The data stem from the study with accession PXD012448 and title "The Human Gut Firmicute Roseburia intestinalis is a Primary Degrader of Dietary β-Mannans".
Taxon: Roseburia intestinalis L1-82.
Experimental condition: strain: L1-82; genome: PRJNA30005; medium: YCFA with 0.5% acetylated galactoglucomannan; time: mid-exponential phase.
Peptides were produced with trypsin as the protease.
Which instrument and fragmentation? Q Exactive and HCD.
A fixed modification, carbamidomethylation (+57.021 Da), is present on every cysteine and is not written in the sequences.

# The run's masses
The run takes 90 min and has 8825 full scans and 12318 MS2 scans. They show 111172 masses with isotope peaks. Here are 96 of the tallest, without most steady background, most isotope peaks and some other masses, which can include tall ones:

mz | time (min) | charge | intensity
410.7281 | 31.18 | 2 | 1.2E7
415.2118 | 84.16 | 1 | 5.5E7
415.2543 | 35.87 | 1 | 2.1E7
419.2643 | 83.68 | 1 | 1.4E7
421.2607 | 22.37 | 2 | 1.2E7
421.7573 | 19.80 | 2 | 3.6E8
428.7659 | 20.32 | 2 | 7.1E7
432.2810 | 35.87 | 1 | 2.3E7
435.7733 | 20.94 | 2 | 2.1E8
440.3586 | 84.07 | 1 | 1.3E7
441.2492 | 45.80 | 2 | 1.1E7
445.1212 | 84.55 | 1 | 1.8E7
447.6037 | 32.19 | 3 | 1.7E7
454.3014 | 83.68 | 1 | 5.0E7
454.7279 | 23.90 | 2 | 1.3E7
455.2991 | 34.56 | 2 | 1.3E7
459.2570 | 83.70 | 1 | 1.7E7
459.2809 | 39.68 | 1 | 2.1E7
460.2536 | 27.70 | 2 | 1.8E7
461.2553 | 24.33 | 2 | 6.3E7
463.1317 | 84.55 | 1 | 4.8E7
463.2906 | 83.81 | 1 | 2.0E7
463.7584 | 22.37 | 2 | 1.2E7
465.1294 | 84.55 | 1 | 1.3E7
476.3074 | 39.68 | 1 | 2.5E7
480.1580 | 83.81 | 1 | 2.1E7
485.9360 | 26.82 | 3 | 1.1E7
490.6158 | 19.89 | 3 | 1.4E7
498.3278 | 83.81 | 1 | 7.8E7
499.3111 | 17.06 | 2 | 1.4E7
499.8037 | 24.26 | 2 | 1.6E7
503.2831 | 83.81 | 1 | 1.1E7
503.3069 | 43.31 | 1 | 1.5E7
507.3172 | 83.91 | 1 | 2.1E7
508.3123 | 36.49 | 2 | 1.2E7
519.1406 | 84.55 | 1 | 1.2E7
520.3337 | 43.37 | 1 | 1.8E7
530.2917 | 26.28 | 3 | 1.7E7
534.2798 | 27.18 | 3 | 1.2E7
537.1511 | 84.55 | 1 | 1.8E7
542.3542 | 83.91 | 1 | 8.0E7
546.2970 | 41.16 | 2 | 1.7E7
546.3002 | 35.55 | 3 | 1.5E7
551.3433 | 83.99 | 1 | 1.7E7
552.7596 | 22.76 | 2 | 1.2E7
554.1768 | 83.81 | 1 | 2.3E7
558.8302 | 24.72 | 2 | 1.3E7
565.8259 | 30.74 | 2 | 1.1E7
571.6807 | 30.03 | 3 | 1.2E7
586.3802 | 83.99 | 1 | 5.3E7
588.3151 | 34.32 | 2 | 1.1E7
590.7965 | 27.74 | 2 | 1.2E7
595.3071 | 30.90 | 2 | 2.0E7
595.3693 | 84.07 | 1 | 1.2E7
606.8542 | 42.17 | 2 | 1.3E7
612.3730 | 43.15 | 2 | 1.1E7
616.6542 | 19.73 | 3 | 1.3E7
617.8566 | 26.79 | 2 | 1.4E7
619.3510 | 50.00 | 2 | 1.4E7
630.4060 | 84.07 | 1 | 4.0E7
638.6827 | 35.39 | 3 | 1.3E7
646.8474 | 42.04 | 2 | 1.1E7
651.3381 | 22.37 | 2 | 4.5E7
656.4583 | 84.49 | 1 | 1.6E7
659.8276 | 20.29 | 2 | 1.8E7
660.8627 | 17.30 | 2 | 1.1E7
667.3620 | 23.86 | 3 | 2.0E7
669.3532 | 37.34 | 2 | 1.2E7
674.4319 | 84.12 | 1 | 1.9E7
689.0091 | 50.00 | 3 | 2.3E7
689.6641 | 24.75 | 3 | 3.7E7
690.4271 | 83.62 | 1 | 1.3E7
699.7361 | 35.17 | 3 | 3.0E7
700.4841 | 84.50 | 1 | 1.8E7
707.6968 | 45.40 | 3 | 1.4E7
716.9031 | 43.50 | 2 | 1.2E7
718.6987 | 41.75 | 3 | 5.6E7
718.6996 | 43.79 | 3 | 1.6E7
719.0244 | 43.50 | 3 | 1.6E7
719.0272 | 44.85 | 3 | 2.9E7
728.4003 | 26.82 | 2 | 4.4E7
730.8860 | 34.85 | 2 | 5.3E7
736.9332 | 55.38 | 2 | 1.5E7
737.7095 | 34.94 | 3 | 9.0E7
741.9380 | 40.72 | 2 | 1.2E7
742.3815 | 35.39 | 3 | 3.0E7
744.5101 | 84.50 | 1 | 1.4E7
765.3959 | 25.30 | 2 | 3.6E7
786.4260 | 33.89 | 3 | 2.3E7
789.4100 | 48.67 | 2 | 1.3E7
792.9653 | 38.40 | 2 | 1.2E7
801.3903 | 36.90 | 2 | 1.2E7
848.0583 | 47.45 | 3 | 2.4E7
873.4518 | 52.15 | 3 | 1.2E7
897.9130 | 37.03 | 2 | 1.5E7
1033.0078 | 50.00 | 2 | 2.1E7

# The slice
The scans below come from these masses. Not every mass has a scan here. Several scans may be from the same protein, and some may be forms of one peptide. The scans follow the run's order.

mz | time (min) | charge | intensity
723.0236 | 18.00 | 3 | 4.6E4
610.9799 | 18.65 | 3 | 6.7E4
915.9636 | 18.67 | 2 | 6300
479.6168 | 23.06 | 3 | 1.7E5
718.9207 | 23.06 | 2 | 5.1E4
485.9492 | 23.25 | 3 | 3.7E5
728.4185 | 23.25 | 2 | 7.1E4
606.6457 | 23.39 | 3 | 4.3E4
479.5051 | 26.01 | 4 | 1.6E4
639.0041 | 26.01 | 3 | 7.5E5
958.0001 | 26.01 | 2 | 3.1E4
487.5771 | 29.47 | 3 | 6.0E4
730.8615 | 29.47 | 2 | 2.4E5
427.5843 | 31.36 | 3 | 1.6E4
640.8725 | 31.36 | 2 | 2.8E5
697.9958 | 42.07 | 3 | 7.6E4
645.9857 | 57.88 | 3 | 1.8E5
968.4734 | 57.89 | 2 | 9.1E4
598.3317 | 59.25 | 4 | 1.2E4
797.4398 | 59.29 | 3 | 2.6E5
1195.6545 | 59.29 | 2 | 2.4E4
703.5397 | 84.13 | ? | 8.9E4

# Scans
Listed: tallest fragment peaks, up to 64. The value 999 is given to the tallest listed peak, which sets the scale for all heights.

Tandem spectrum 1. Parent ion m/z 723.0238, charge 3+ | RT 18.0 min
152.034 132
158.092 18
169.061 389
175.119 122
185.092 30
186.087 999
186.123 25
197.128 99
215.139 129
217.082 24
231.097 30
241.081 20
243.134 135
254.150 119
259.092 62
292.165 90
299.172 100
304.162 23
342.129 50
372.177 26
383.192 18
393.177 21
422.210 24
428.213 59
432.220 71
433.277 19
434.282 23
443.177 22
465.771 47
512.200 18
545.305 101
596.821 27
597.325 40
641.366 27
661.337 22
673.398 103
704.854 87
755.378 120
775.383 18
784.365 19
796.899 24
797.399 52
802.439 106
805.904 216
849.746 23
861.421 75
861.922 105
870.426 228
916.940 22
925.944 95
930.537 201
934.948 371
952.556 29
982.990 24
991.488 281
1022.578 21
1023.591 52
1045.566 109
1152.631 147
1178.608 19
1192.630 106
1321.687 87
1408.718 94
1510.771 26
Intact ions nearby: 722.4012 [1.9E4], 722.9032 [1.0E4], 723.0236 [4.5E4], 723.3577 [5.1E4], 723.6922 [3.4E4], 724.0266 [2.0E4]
Match: GQIEETTSEFDKEKLQER
Confidence in the match: 99%
Peak labels:
158.092	a2+
169.061	b2-NH3+
175.119	y1+
186.087	b2+
215.139	int IE-CO
217.082	int SE
231.097	int ET
241.081	int EE-H2O
243.134	int IE
259.092	int EE
299.172	b3+
304.162	y2+
372.177	int IEE
428.213	b4+
432.220	y3+
465.771	y7++
545.305	y4+
596.821	y9++
597.325	y9++ isotope
661.337	y10++
673.398	y5+
704.854	y11++
755.378	y12++
796.899	y13-H2O++
797.399	y13-NH3++
802.439	y6+
805.904	y13++
861.421	y14-H2O++
861.922	y14-H2O++ isotope
870.426	y14++
925.944	y15-H2O++
930.537	y7+
934.948	y15++
991.488	y16++
1045.566	y8+
1192.630	y9+
1408.718	y11+

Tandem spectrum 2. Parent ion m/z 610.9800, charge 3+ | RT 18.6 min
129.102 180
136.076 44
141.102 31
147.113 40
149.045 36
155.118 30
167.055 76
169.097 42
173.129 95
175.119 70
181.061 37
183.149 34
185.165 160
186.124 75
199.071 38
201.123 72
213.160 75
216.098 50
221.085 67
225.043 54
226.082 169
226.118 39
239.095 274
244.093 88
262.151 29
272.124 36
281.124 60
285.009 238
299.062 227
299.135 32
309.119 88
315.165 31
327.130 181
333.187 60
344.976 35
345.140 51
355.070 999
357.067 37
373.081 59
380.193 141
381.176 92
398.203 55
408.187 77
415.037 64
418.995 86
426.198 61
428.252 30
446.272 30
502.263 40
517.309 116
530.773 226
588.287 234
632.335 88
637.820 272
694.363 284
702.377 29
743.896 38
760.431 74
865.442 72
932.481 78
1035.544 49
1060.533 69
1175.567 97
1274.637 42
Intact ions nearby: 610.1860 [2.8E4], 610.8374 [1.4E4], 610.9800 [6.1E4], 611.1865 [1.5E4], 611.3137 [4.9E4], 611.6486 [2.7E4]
Match: ENTVIVDGAGDKDAIASR
Confidence in the match: 99%
Peak labels:
175.119	y1+
216.098	a2+
226.082	b2-H2O+
244.093	b2+
262.151	y2+
272.124	int VDG
315.165	int NTV
327.130	b3-H2O+
333.187	y3+
345.140	b3+
426.198	b4-H2O+
428.252	int NTVI
446.272	y4+
502.263	y10++
517.309	y5+
530.773	y11++
588.287	y12++
632.335	y6+
637.820	y13++
694.363	y14++
743.896	y15++
760.431	y7+
932.481	y9+
1060.533	y11+
1175.567	y12+
1274.637	y13+

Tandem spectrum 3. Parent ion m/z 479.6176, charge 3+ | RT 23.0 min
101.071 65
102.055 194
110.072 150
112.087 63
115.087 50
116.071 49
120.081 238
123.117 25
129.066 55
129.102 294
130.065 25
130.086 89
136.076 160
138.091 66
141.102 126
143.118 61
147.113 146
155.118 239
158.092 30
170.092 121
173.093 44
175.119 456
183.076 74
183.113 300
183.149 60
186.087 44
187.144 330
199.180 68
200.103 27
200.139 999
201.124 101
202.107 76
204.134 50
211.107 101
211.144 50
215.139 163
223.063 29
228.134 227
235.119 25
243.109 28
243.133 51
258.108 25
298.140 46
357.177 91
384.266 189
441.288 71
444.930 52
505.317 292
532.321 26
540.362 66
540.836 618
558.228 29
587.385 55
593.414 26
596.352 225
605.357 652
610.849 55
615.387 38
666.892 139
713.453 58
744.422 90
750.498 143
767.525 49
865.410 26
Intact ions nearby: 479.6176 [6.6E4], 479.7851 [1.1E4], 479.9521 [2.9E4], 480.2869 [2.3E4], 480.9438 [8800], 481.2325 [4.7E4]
Match: NLEAGANPIILRR
Confidence in the match: 99%
Peak labels:
101.071	int AG-CO
102.055	E immonium
112.087	R-NH3 immonium
129.066	int AG
158.092	y1-NH3+
175.119	y1+
183.149	int PI-CO
186.087	int AN
200.103	int AGA
200.139	a2+
211.107	b2-NH3+
211.144	int PI
215.139	int LE-CO
228.134	b2+
243.109	int GAN
243.133	int LE
258.108	int EAG
357.177	b3+
384.266	y6++
441.288	y7++
505.317	y9++
532.321	y10-NH3++
540.362	y4-NH3+
540.836	y10++
593.414	int PIILR
596.352	y11-H2O++
605.357	y11++
750.498	y6-NH3+
767.525	y6+

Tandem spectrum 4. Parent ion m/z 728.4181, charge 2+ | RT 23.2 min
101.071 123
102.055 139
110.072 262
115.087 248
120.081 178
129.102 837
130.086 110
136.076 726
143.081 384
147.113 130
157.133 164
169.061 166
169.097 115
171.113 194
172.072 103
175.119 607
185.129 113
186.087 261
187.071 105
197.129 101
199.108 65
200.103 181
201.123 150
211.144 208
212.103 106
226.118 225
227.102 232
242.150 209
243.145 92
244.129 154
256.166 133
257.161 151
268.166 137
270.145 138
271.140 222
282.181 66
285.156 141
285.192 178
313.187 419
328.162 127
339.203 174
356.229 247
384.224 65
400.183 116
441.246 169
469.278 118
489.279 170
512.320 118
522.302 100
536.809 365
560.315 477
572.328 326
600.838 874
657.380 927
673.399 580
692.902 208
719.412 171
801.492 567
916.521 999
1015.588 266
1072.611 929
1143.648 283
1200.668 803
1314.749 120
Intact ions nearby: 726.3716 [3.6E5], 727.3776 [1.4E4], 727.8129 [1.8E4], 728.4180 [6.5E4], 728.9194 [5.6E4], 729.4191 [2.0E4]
Match: AALGAGVDKLANTVR
Confidence in the match: 99%
Peak labels:
115.087	a2+
143.081	b2+
157.133	int AL-CO
171.113	int LG
175.119	y1+
185.129	int AL
186.087	int AN
201.123	int TV
242.150	int ALG
244.129	int DK
256.166	b3+
257.161	y2-NH3+
285.156	int GAGV
285.192	a4+
313.187	b4+
356.229	a5+
384.224	b5+
441.246	b6+
489.279	y4+
522.302	b7-H2O+
536.809	y10++
560.315	y5+
572.328	y11++
600.838	y12++
657.380	y13++
673.399	y6+
692.902	y14++
719.412	parent-H2O++
801.492	y7+
916.521	y8+
1015.588	y9+
1072.611	y10+
1143.648	y11+
1200.668	y12+

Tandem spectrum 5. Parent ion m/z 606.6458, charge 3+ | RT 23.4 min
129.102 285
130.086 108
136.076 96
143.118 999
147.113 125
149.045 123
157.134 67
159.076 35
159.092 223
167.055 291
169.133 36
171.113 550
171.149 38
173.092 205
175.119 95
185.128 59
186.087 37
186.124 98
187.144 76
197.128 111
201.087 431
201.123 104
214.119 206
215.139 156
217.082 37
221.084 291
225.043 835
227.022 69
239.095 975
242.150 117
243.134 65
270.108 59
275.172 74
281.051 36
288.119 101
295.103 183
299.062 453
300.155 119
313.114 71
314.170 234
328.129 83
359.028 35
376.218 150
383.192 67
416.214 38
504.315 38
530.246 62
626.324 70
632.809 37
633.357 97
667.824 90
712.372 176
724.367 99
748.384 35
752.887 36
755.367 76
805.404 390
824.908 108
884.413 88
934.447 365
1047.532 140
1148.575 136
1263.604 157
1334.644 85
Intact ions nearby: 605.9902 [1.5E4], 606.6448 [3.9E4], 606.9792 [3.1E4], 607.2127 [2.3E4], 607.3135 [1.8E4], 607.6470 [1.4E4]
Match: AVAELADTLEGDEKTGAK
Confidence in the match: 99%
Peak labels:
129.102	y1-H2O+
130.086	y1-NH3+
143.118	a2+
147.113	y1+
171.113	b2+
201.123	y2-NH3+
242.150	b3+
270.108	int ADT-H2O
275.172	y3+
288.119	int ADT
300.155	int VAE
314.170	int AEL
376.218	y4+
416.214	int EKTG
504.315	y5+
633.357	y6+
667.824	y13++
724.367	y14++
748.384	y7+
805.404	y8+
934.447	y9+
1047.532	y10+
1148.575	y11+
1263.604	y12+
1334.644	y13+

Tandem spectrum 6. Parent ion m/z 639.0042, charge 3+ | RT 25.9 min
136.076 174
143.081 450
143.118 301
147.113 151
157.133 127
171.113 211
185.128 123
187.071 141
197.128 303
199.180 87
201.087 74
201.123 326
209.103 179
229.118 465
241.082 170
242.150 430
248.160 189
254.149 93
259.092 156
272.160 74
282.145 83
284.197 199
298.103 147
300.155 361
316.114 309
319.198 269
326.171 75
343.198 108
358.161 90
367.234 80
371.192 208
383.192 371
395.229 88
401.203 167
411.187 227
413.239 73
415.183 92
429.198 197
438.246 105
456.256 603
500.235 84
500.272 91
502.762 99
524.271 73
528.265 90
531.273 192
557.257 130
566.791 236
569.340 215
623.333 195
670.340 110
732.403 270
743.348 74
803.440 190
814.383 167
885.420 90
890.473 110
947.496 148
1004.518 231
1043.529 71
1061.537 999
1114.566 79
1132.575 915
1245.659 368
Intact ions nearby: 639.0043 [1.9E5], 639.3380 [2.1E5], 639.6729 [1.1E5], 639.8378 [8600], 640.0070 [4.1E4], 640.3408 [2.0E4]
Match: AAVEEGIIAGGGSAYIHATK
Confidence in the match: 99%
Peak labels:
136.076	Y immonium
143.081	b2+
143.118	int AV-CO
147.113	y1+
157.133	int IA-CO
171.113	int AV
185.128	int IA
187.071	int EG
201.123	int VE-CO
209.103	int HA
229.118	int VE
241.082	int EE-H2O
242.150	b3+
248.160	y2+
259.092	int EE
282.145	int AVE-H2O
284.197	int GII
298.103	int EEG-H2O
300.155	int AVE
316.114	int EEG
319.198	y3+
343.198	a4+
358.161	int VEE
371.192	b4+
413.239	int EGII
415.183	int VEEG
429.198	int AVEE
438.246	y4-H2O+
456.256	y4+
500.235	b5+
502.762	y10++
531.273	y11++
557.257	b6+
566.791	y12++
569.340	y5+
623.333	y13++
670.340	b7+
732.403	y6+
803.440	y7+
890.473	y8+
947.496	y9+
1004.518	y10+
1043.529	y11-H2O+
1061.537	y11+
1114.566	y12-H2O+
1132.575	y12+
1245.659	y13+

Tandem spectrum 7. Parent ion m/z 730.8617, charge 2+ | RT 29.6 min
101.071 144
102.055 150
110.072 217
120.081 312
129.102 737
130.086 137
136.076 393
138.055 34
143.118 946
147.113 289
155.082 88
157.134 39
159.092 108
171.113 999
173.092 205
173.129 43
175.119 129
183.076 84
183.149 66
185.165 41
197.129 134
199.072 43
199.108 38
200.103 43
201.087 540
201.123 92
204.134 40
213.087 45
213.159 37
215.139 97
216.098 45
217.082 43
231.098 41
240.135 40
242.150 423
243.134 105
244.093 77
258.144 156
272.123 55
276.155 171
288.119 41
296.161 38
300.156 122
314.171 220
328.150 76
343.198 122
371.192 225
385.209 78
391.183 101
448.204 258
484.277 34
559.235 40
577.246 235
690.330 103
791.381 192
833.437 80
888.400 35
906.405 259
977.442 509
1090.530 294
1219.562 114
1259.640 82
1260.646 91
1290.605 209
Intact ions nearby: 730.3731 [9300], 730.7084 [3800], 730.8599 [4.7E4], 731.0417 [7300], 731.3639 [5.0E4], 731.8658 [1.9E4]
Compared with scan 5, this peptide measures about 357.21 Da lighter. Recurring here: scan 5's b2+, b3+ and y1+. Shifted by that mass: scan 5's y6+ to 276.155 (y2+ here), y7+ to 391.183 (y3+ here), y8+ to 448.204 (y4+ here), y9+ to 577.246 (y5+ here), y10+ to 690.330 (y6+ here).
Match: AVAELADTLEGDEK
Confidence in the match: 99%
Peak labels:
102.055	E immonium
129.102	y1-H2O+
130.086	y1-NH3+
143.118	a2+
147.113	y1+
171.113	b2+
173.092	int AE-CO
183.076	int AE-H2O
197.129	int TL-H2O
199.072	int DT-H2O
201.087	int AE
215.139	int TL
217.082	int DT
242.150	b3+
243.134	int EL
258.144	y2-H2O+
276.155	y2+
288.119	int ADT
296.161	int AEL-H2O
300.156	int VAE
314.171	int AEL
343.198	a4+
371.192	b4+
385.209	int AELA
391.183	y3+
448.204	y4+
484.277	b5+
559.235	y5-H2O+
577.246	y5+
690.330	y6+
791.381	y7+
888.400	y8-H2O+
906.405	y8+
977.442	y9+
1090.530	y10+
1219.562	y11+
1290.605	y12+

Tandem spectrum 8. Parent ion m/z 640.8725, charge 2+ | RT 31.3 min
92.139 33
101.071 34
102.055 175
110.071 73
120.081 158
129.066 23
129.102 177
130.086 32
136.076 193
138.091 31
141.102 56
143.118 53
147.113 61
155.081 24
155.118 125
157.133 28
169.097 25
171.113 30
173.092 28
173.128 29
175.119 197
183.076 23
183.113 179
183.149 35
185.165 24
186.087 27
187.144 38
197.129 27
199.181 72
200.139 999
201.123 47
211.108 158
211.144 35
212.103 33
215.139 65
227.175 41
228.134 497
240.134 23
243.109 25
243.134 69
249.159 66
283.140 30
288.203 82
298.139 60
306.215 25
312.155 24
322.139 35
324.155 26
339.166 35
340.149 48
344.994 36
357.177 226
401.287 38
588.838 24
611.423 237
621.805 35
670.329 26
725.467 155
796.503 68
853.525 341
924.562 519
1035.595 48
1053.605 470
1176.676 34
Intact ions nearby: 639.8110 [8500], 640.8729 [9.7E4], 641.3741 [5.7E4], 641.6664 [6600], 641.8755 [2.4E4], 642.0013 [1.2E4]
Compared with scan 3, the neutral mass is about 156.10 Da lighter. Shared peaks include that scan's b2+, b3+ and y1+. Moved by the same mass: that scan's y6+ to 611.423 (y5+ here).
Match: NLEAGANPIILR
Confidence in the match: 99%
Peak labels:
101.071	int AG-CO
102.055	E immonium
129.066	int AG
175.119	y1+
183.149	int PI-CO
186.087	int AN
199.181	int II-CO
200.139	a2+
211.108	b2-NH3+
211.144	int PI
212.103	int NP
215.139	int LE-CO
227.175	int II
228.134	b2+
243.109	int GAN
243.134	int LE
283.140	int ANP
288.203	y2+
339.166	b3-H2O+
340.149	b3-NH3+
357.177	b3+
401.287	y3+
611.423	y5+
725.467	y6+
796.503	y7+
853.525	y8+
924.562	y9+
1035.595	y10-H2O+
1053.605	y10+

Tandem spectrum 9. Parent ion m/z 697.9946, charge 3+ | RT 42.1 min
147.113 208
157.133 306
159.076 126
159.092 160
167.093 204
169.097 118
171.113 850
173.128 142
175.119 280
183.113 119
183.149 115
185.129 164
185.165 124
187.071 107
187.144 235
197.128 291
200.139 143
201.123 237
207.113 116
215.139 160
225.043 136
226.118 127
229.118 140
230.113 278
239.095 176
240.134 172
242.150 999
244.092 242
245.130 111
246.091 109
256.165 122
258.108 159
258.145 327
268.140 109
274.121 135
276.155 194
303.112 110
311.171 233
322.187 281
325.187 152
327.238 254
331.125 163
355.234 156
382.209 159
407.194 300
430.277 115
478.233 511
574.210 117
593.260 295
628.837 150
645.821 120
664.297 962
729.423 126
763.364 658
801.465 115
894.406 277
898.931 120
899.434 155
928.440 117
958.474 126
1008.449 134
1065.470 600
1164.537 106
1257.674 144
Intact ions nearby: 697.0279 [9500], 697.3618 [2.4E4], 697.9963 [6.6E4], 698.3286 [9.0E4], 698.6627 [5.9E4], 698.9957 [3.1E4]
Match: VAAISAGDENVGNMVADAMEK
Confidence in the match: 99%
Peak labels:
147.113	y1+
157.133	int AI-CO
159.076	int SA
171.113	b2+
173.128	int IS-CO
183.113	int IS-H2O
185.129	int AI
187.071	int AD
201.123	int IS
242.150	b3+
244.092	int EN
246.091	int NM
256.165	int AAI
258.108	int ADA
258.145	y2-H2O+
276.155	y2+
303.112	int GNM
327.238	a4+
331.125	int SAGD
355.234	b4+
407.194	y3+
478.233	y4+
593.260	y5+
664.297	y6+
763.364	y7+
894.406	y8+
928.440	b10+
1008.449	y9+
1065.470	y10+
1164.537	y11+

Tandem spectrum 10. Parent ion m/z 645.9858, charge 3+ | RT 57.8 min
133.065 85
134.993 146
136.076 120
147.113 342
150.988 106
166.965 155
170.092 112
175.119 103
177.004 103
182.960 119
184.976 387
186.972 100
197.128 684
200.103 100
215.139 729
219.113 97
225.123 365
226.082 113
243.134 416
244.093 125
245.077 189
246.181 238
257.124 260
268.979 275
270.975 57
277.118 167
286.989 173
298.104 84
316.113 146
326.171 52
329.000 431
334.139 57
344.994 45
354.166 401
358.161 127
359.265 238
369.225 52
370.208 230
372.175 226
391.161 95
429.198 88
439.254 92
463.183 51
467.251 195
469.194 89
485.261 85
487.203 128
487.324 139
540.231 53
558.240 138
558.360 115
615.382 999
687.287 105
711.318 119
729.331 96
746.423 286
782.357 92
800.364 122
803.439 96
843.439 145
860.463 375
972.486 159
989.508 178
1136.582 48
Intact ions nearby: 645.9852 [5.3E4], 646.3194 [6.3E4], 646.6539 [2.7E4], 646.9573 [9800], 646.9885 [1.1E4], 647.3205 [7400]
Match: EIELEDAFENMGAQLVK
Confidence in the match: 99%
Peak labels:
147.113	y1+
200.103	int AQ
215.139	a2+
219.113	int AF
225.123	b2-H2O+
226.082	int EN-H2O
243.134	b2+
244.093	int EN
245.077	int ED
246.181	y2+
257.124	int GAQ
277.118	int FE
298.104	int EDA-H2O
316.113	int EDA
334.139	int DAF
354.166	b3-H2O+
358.161	int LED
359.265	y3+
370.208	int GAQL
372.175	b3+
391.161	int FEN
429.198	int LEDA
463.183	int EDAF
467.251	b4-H2O+
485.261	b4+
487.203	int ELED
487.324	y4+
558.360	y5+
615.382	y6+
711.318	b6-H2O+
729.331	b6+
746.423	y7+
782.357	b7-H2O+
800.364	b7+
843.439	y8-NH3+
860.463	y8+
972.486	y9-NH3+
989.508	y9+
1136.582	y10+

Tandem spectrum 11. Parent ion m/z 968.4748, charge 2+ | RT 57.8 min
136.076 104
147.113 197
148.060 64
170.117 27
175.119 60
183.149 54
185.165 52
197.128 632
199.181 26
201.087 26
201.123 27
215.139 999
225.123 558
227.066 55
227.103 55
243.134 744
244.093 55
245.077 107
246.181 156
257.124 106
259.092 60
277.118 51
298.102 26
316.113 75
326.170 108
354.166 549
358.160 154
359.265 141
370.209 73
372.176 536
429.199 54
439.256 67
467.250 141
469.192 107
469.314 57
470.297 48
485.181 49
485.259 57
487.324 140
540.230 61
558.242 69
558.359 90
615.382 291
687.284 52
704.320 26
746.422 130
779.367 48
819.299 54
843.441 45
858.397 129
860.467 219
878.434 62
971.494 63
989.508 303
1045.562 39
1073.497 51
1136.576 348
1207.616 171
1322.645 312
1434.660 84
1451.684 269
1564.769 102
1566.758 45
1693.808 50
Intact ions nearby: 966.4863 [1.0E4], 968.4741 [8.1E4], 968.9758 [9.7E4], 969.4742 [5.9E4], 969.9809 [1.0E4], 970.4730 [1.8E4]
Same neutral mass as scan 10, at another charge and at about the same time. Shared peaks include scan 10's y3+, y4+, y5+, y6+, y7+, y8+, y9+ and y10+.
Match: EIELEDAFENMGAQLVK
Confidence in the match: 99%
Peak labels:
147.113	y1+
215.139	a2+
225.123	b2-H2O+
227.066	int ED-H2O
243.134	b2+
244.093	int EN
245.077	int ED
246.181	y2+
257.124	int GAQ
277.118	int FE
298.102	int EDA-H2O
316.113	int EDA
354.166	b3-H2O+
358.160	int LED
359.265	y3+
370.209	int GAQL
372.176	b3+
429.199	int LEDA
467.250	b4-H2O+
469.314	y4-H2O+
470.297	y4-NH3+
485.259	b4+
487.324	y4+
558.359	y5+
615.382	y6+
746.422	y7+
843.441	y8-NH3+
860.467	y8+
971.494	y9-H2O+
989.508	y9+
1136.576	y10+
1207.616	y11+
1322.645	y12+
1434.660	y13-NH3+
1451.684	y13+
1564.769	y14+
1693.808	y15+

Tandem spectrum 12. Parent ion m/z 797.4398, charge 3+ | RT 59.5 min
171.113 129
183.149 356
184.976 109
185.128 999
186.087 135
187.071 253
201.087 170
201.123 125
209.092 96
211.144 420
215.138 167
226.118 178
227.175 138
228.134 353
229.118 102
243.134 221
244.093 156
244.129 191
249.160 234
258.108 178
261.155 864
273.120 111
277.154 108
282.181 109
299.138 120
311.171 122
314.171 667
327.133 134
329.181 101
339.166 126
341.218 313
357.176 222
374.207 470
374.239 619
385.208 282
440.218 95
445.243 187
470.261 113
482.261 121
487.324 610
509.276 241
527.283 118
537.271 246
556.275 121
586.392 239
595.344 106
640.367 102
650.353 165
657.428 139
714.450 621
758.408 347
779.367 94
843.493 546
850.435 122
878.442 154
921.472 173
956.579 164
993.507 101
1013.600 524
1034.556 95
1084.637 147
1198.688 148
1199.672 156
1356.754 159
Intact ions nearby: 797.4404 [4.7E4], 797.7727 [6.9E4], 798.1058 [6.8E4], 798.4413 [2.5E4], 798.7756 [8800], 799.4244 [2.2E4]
Match: ALEAPLYYISANAGLEGAVIINK
Confidence in the match: 99%
Peak labels:
171.113	int GL
183.149	int PL-CO
185.128	b2+
186.087	int AN
187.071	int EG
201.087	int EA
201.123	int IS
211.144	int PL
215.138	int LE-CO
227.175	int II
228.134	int IN
243.134	int LE
244.129	y2-NH3+
249.160	int LY-CO
258.108	int EGA
261.155	y2+
273.120	int SAN
277.154	int LY
282.181	int APL
299.138	int YY-CO
314.171	b3+
327.133	int YY
341.218	int IIN
357.176	int GLEG
374.207	int PLY
374.239	y3+
385.208	b4+
440.218	int LYY
445.243	int APLY
482.261	b5+
487.324	y4+
537.271	int PLYY
586.392	y5+
595.344	b6+
650.353	int PLYYI
657.428	y6+
714.450	y7+
758.408	b7+
843.493	y8+
921.472	b8+
956.579	y9+
1013.600	y10+
1034.556	b9+
1084.637	y11+
1198.688	y12+
1356.754	y14+

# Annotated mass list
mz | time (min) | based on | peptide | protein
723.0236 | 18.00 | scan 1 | GQIEETTSEFDKEKLQER | groL
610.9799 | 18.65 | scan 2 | ENTVIVDGAGDKDAIASR | groL
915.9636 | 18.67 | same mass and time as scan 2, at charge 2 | ENTVIVDGAGDKDAIASR | groL
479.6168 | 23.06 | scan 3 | NLEAGANPIILRR | groL
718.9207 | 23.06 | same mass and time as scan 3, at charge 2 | NLEAGANPIILRR | groL
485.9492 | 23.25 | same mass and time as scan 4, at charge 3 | AALGAGVDKLANTVR | groL
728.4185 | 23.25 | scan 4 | AALGAGVDKLANTVR | groL
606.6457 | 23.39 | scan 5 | AVAELADTLEGDEKTGAK | groL
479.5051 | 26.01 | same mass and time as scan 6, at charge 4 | AAVEEGIIAGGGSAYIHATK | groL
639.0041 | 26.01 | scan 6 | AAVEEGIIAGGGSAYIHATK | groL
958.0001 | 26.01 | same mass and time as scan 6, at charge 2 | AAVEEGIIAGGGSAYIHATK | groL
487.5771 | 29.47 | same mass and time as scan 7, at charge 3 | AVAELADTLEGDEK | groL
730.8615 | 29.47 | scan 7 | AVAELADTLEGDEK | groL
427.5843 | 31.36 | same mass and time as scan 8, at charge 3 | NLEAGANPIILR | groL
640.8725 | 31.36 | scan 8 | NLEAGANPIILR | groL
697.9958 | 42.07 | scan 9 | VAAISAGDENVGNMVADAMEK | groL
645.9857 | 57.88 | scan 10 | EIELEDAFENMGAQLVK | groL
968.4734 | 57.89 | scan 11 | EIELEDAFENMGAQLVK | groL
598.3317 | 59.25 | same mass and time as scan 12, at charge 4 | ALEAPLYYISANAGLEGAVIINK | groL
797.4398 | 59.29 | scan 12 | ALEAPLYYISANAGLEGAVIINK | groL
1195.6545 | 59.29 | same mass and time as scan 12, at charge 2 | ALEAPLYYISANAGLEGAVIINK | groL
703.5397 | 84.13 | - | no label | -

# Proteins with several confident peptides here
- Scans 1, 2, 3, 4, 5, 6, 7, 8, 9, 10, 11 and 12: 11 peptides of Chaperonin GroEL (groL, A0AAQ2Z755). These scans cover residues 13-27, 58-74, 105-117, 146-166, 326-343, 349-366, 403-440 and 445-467 of its 540 residues.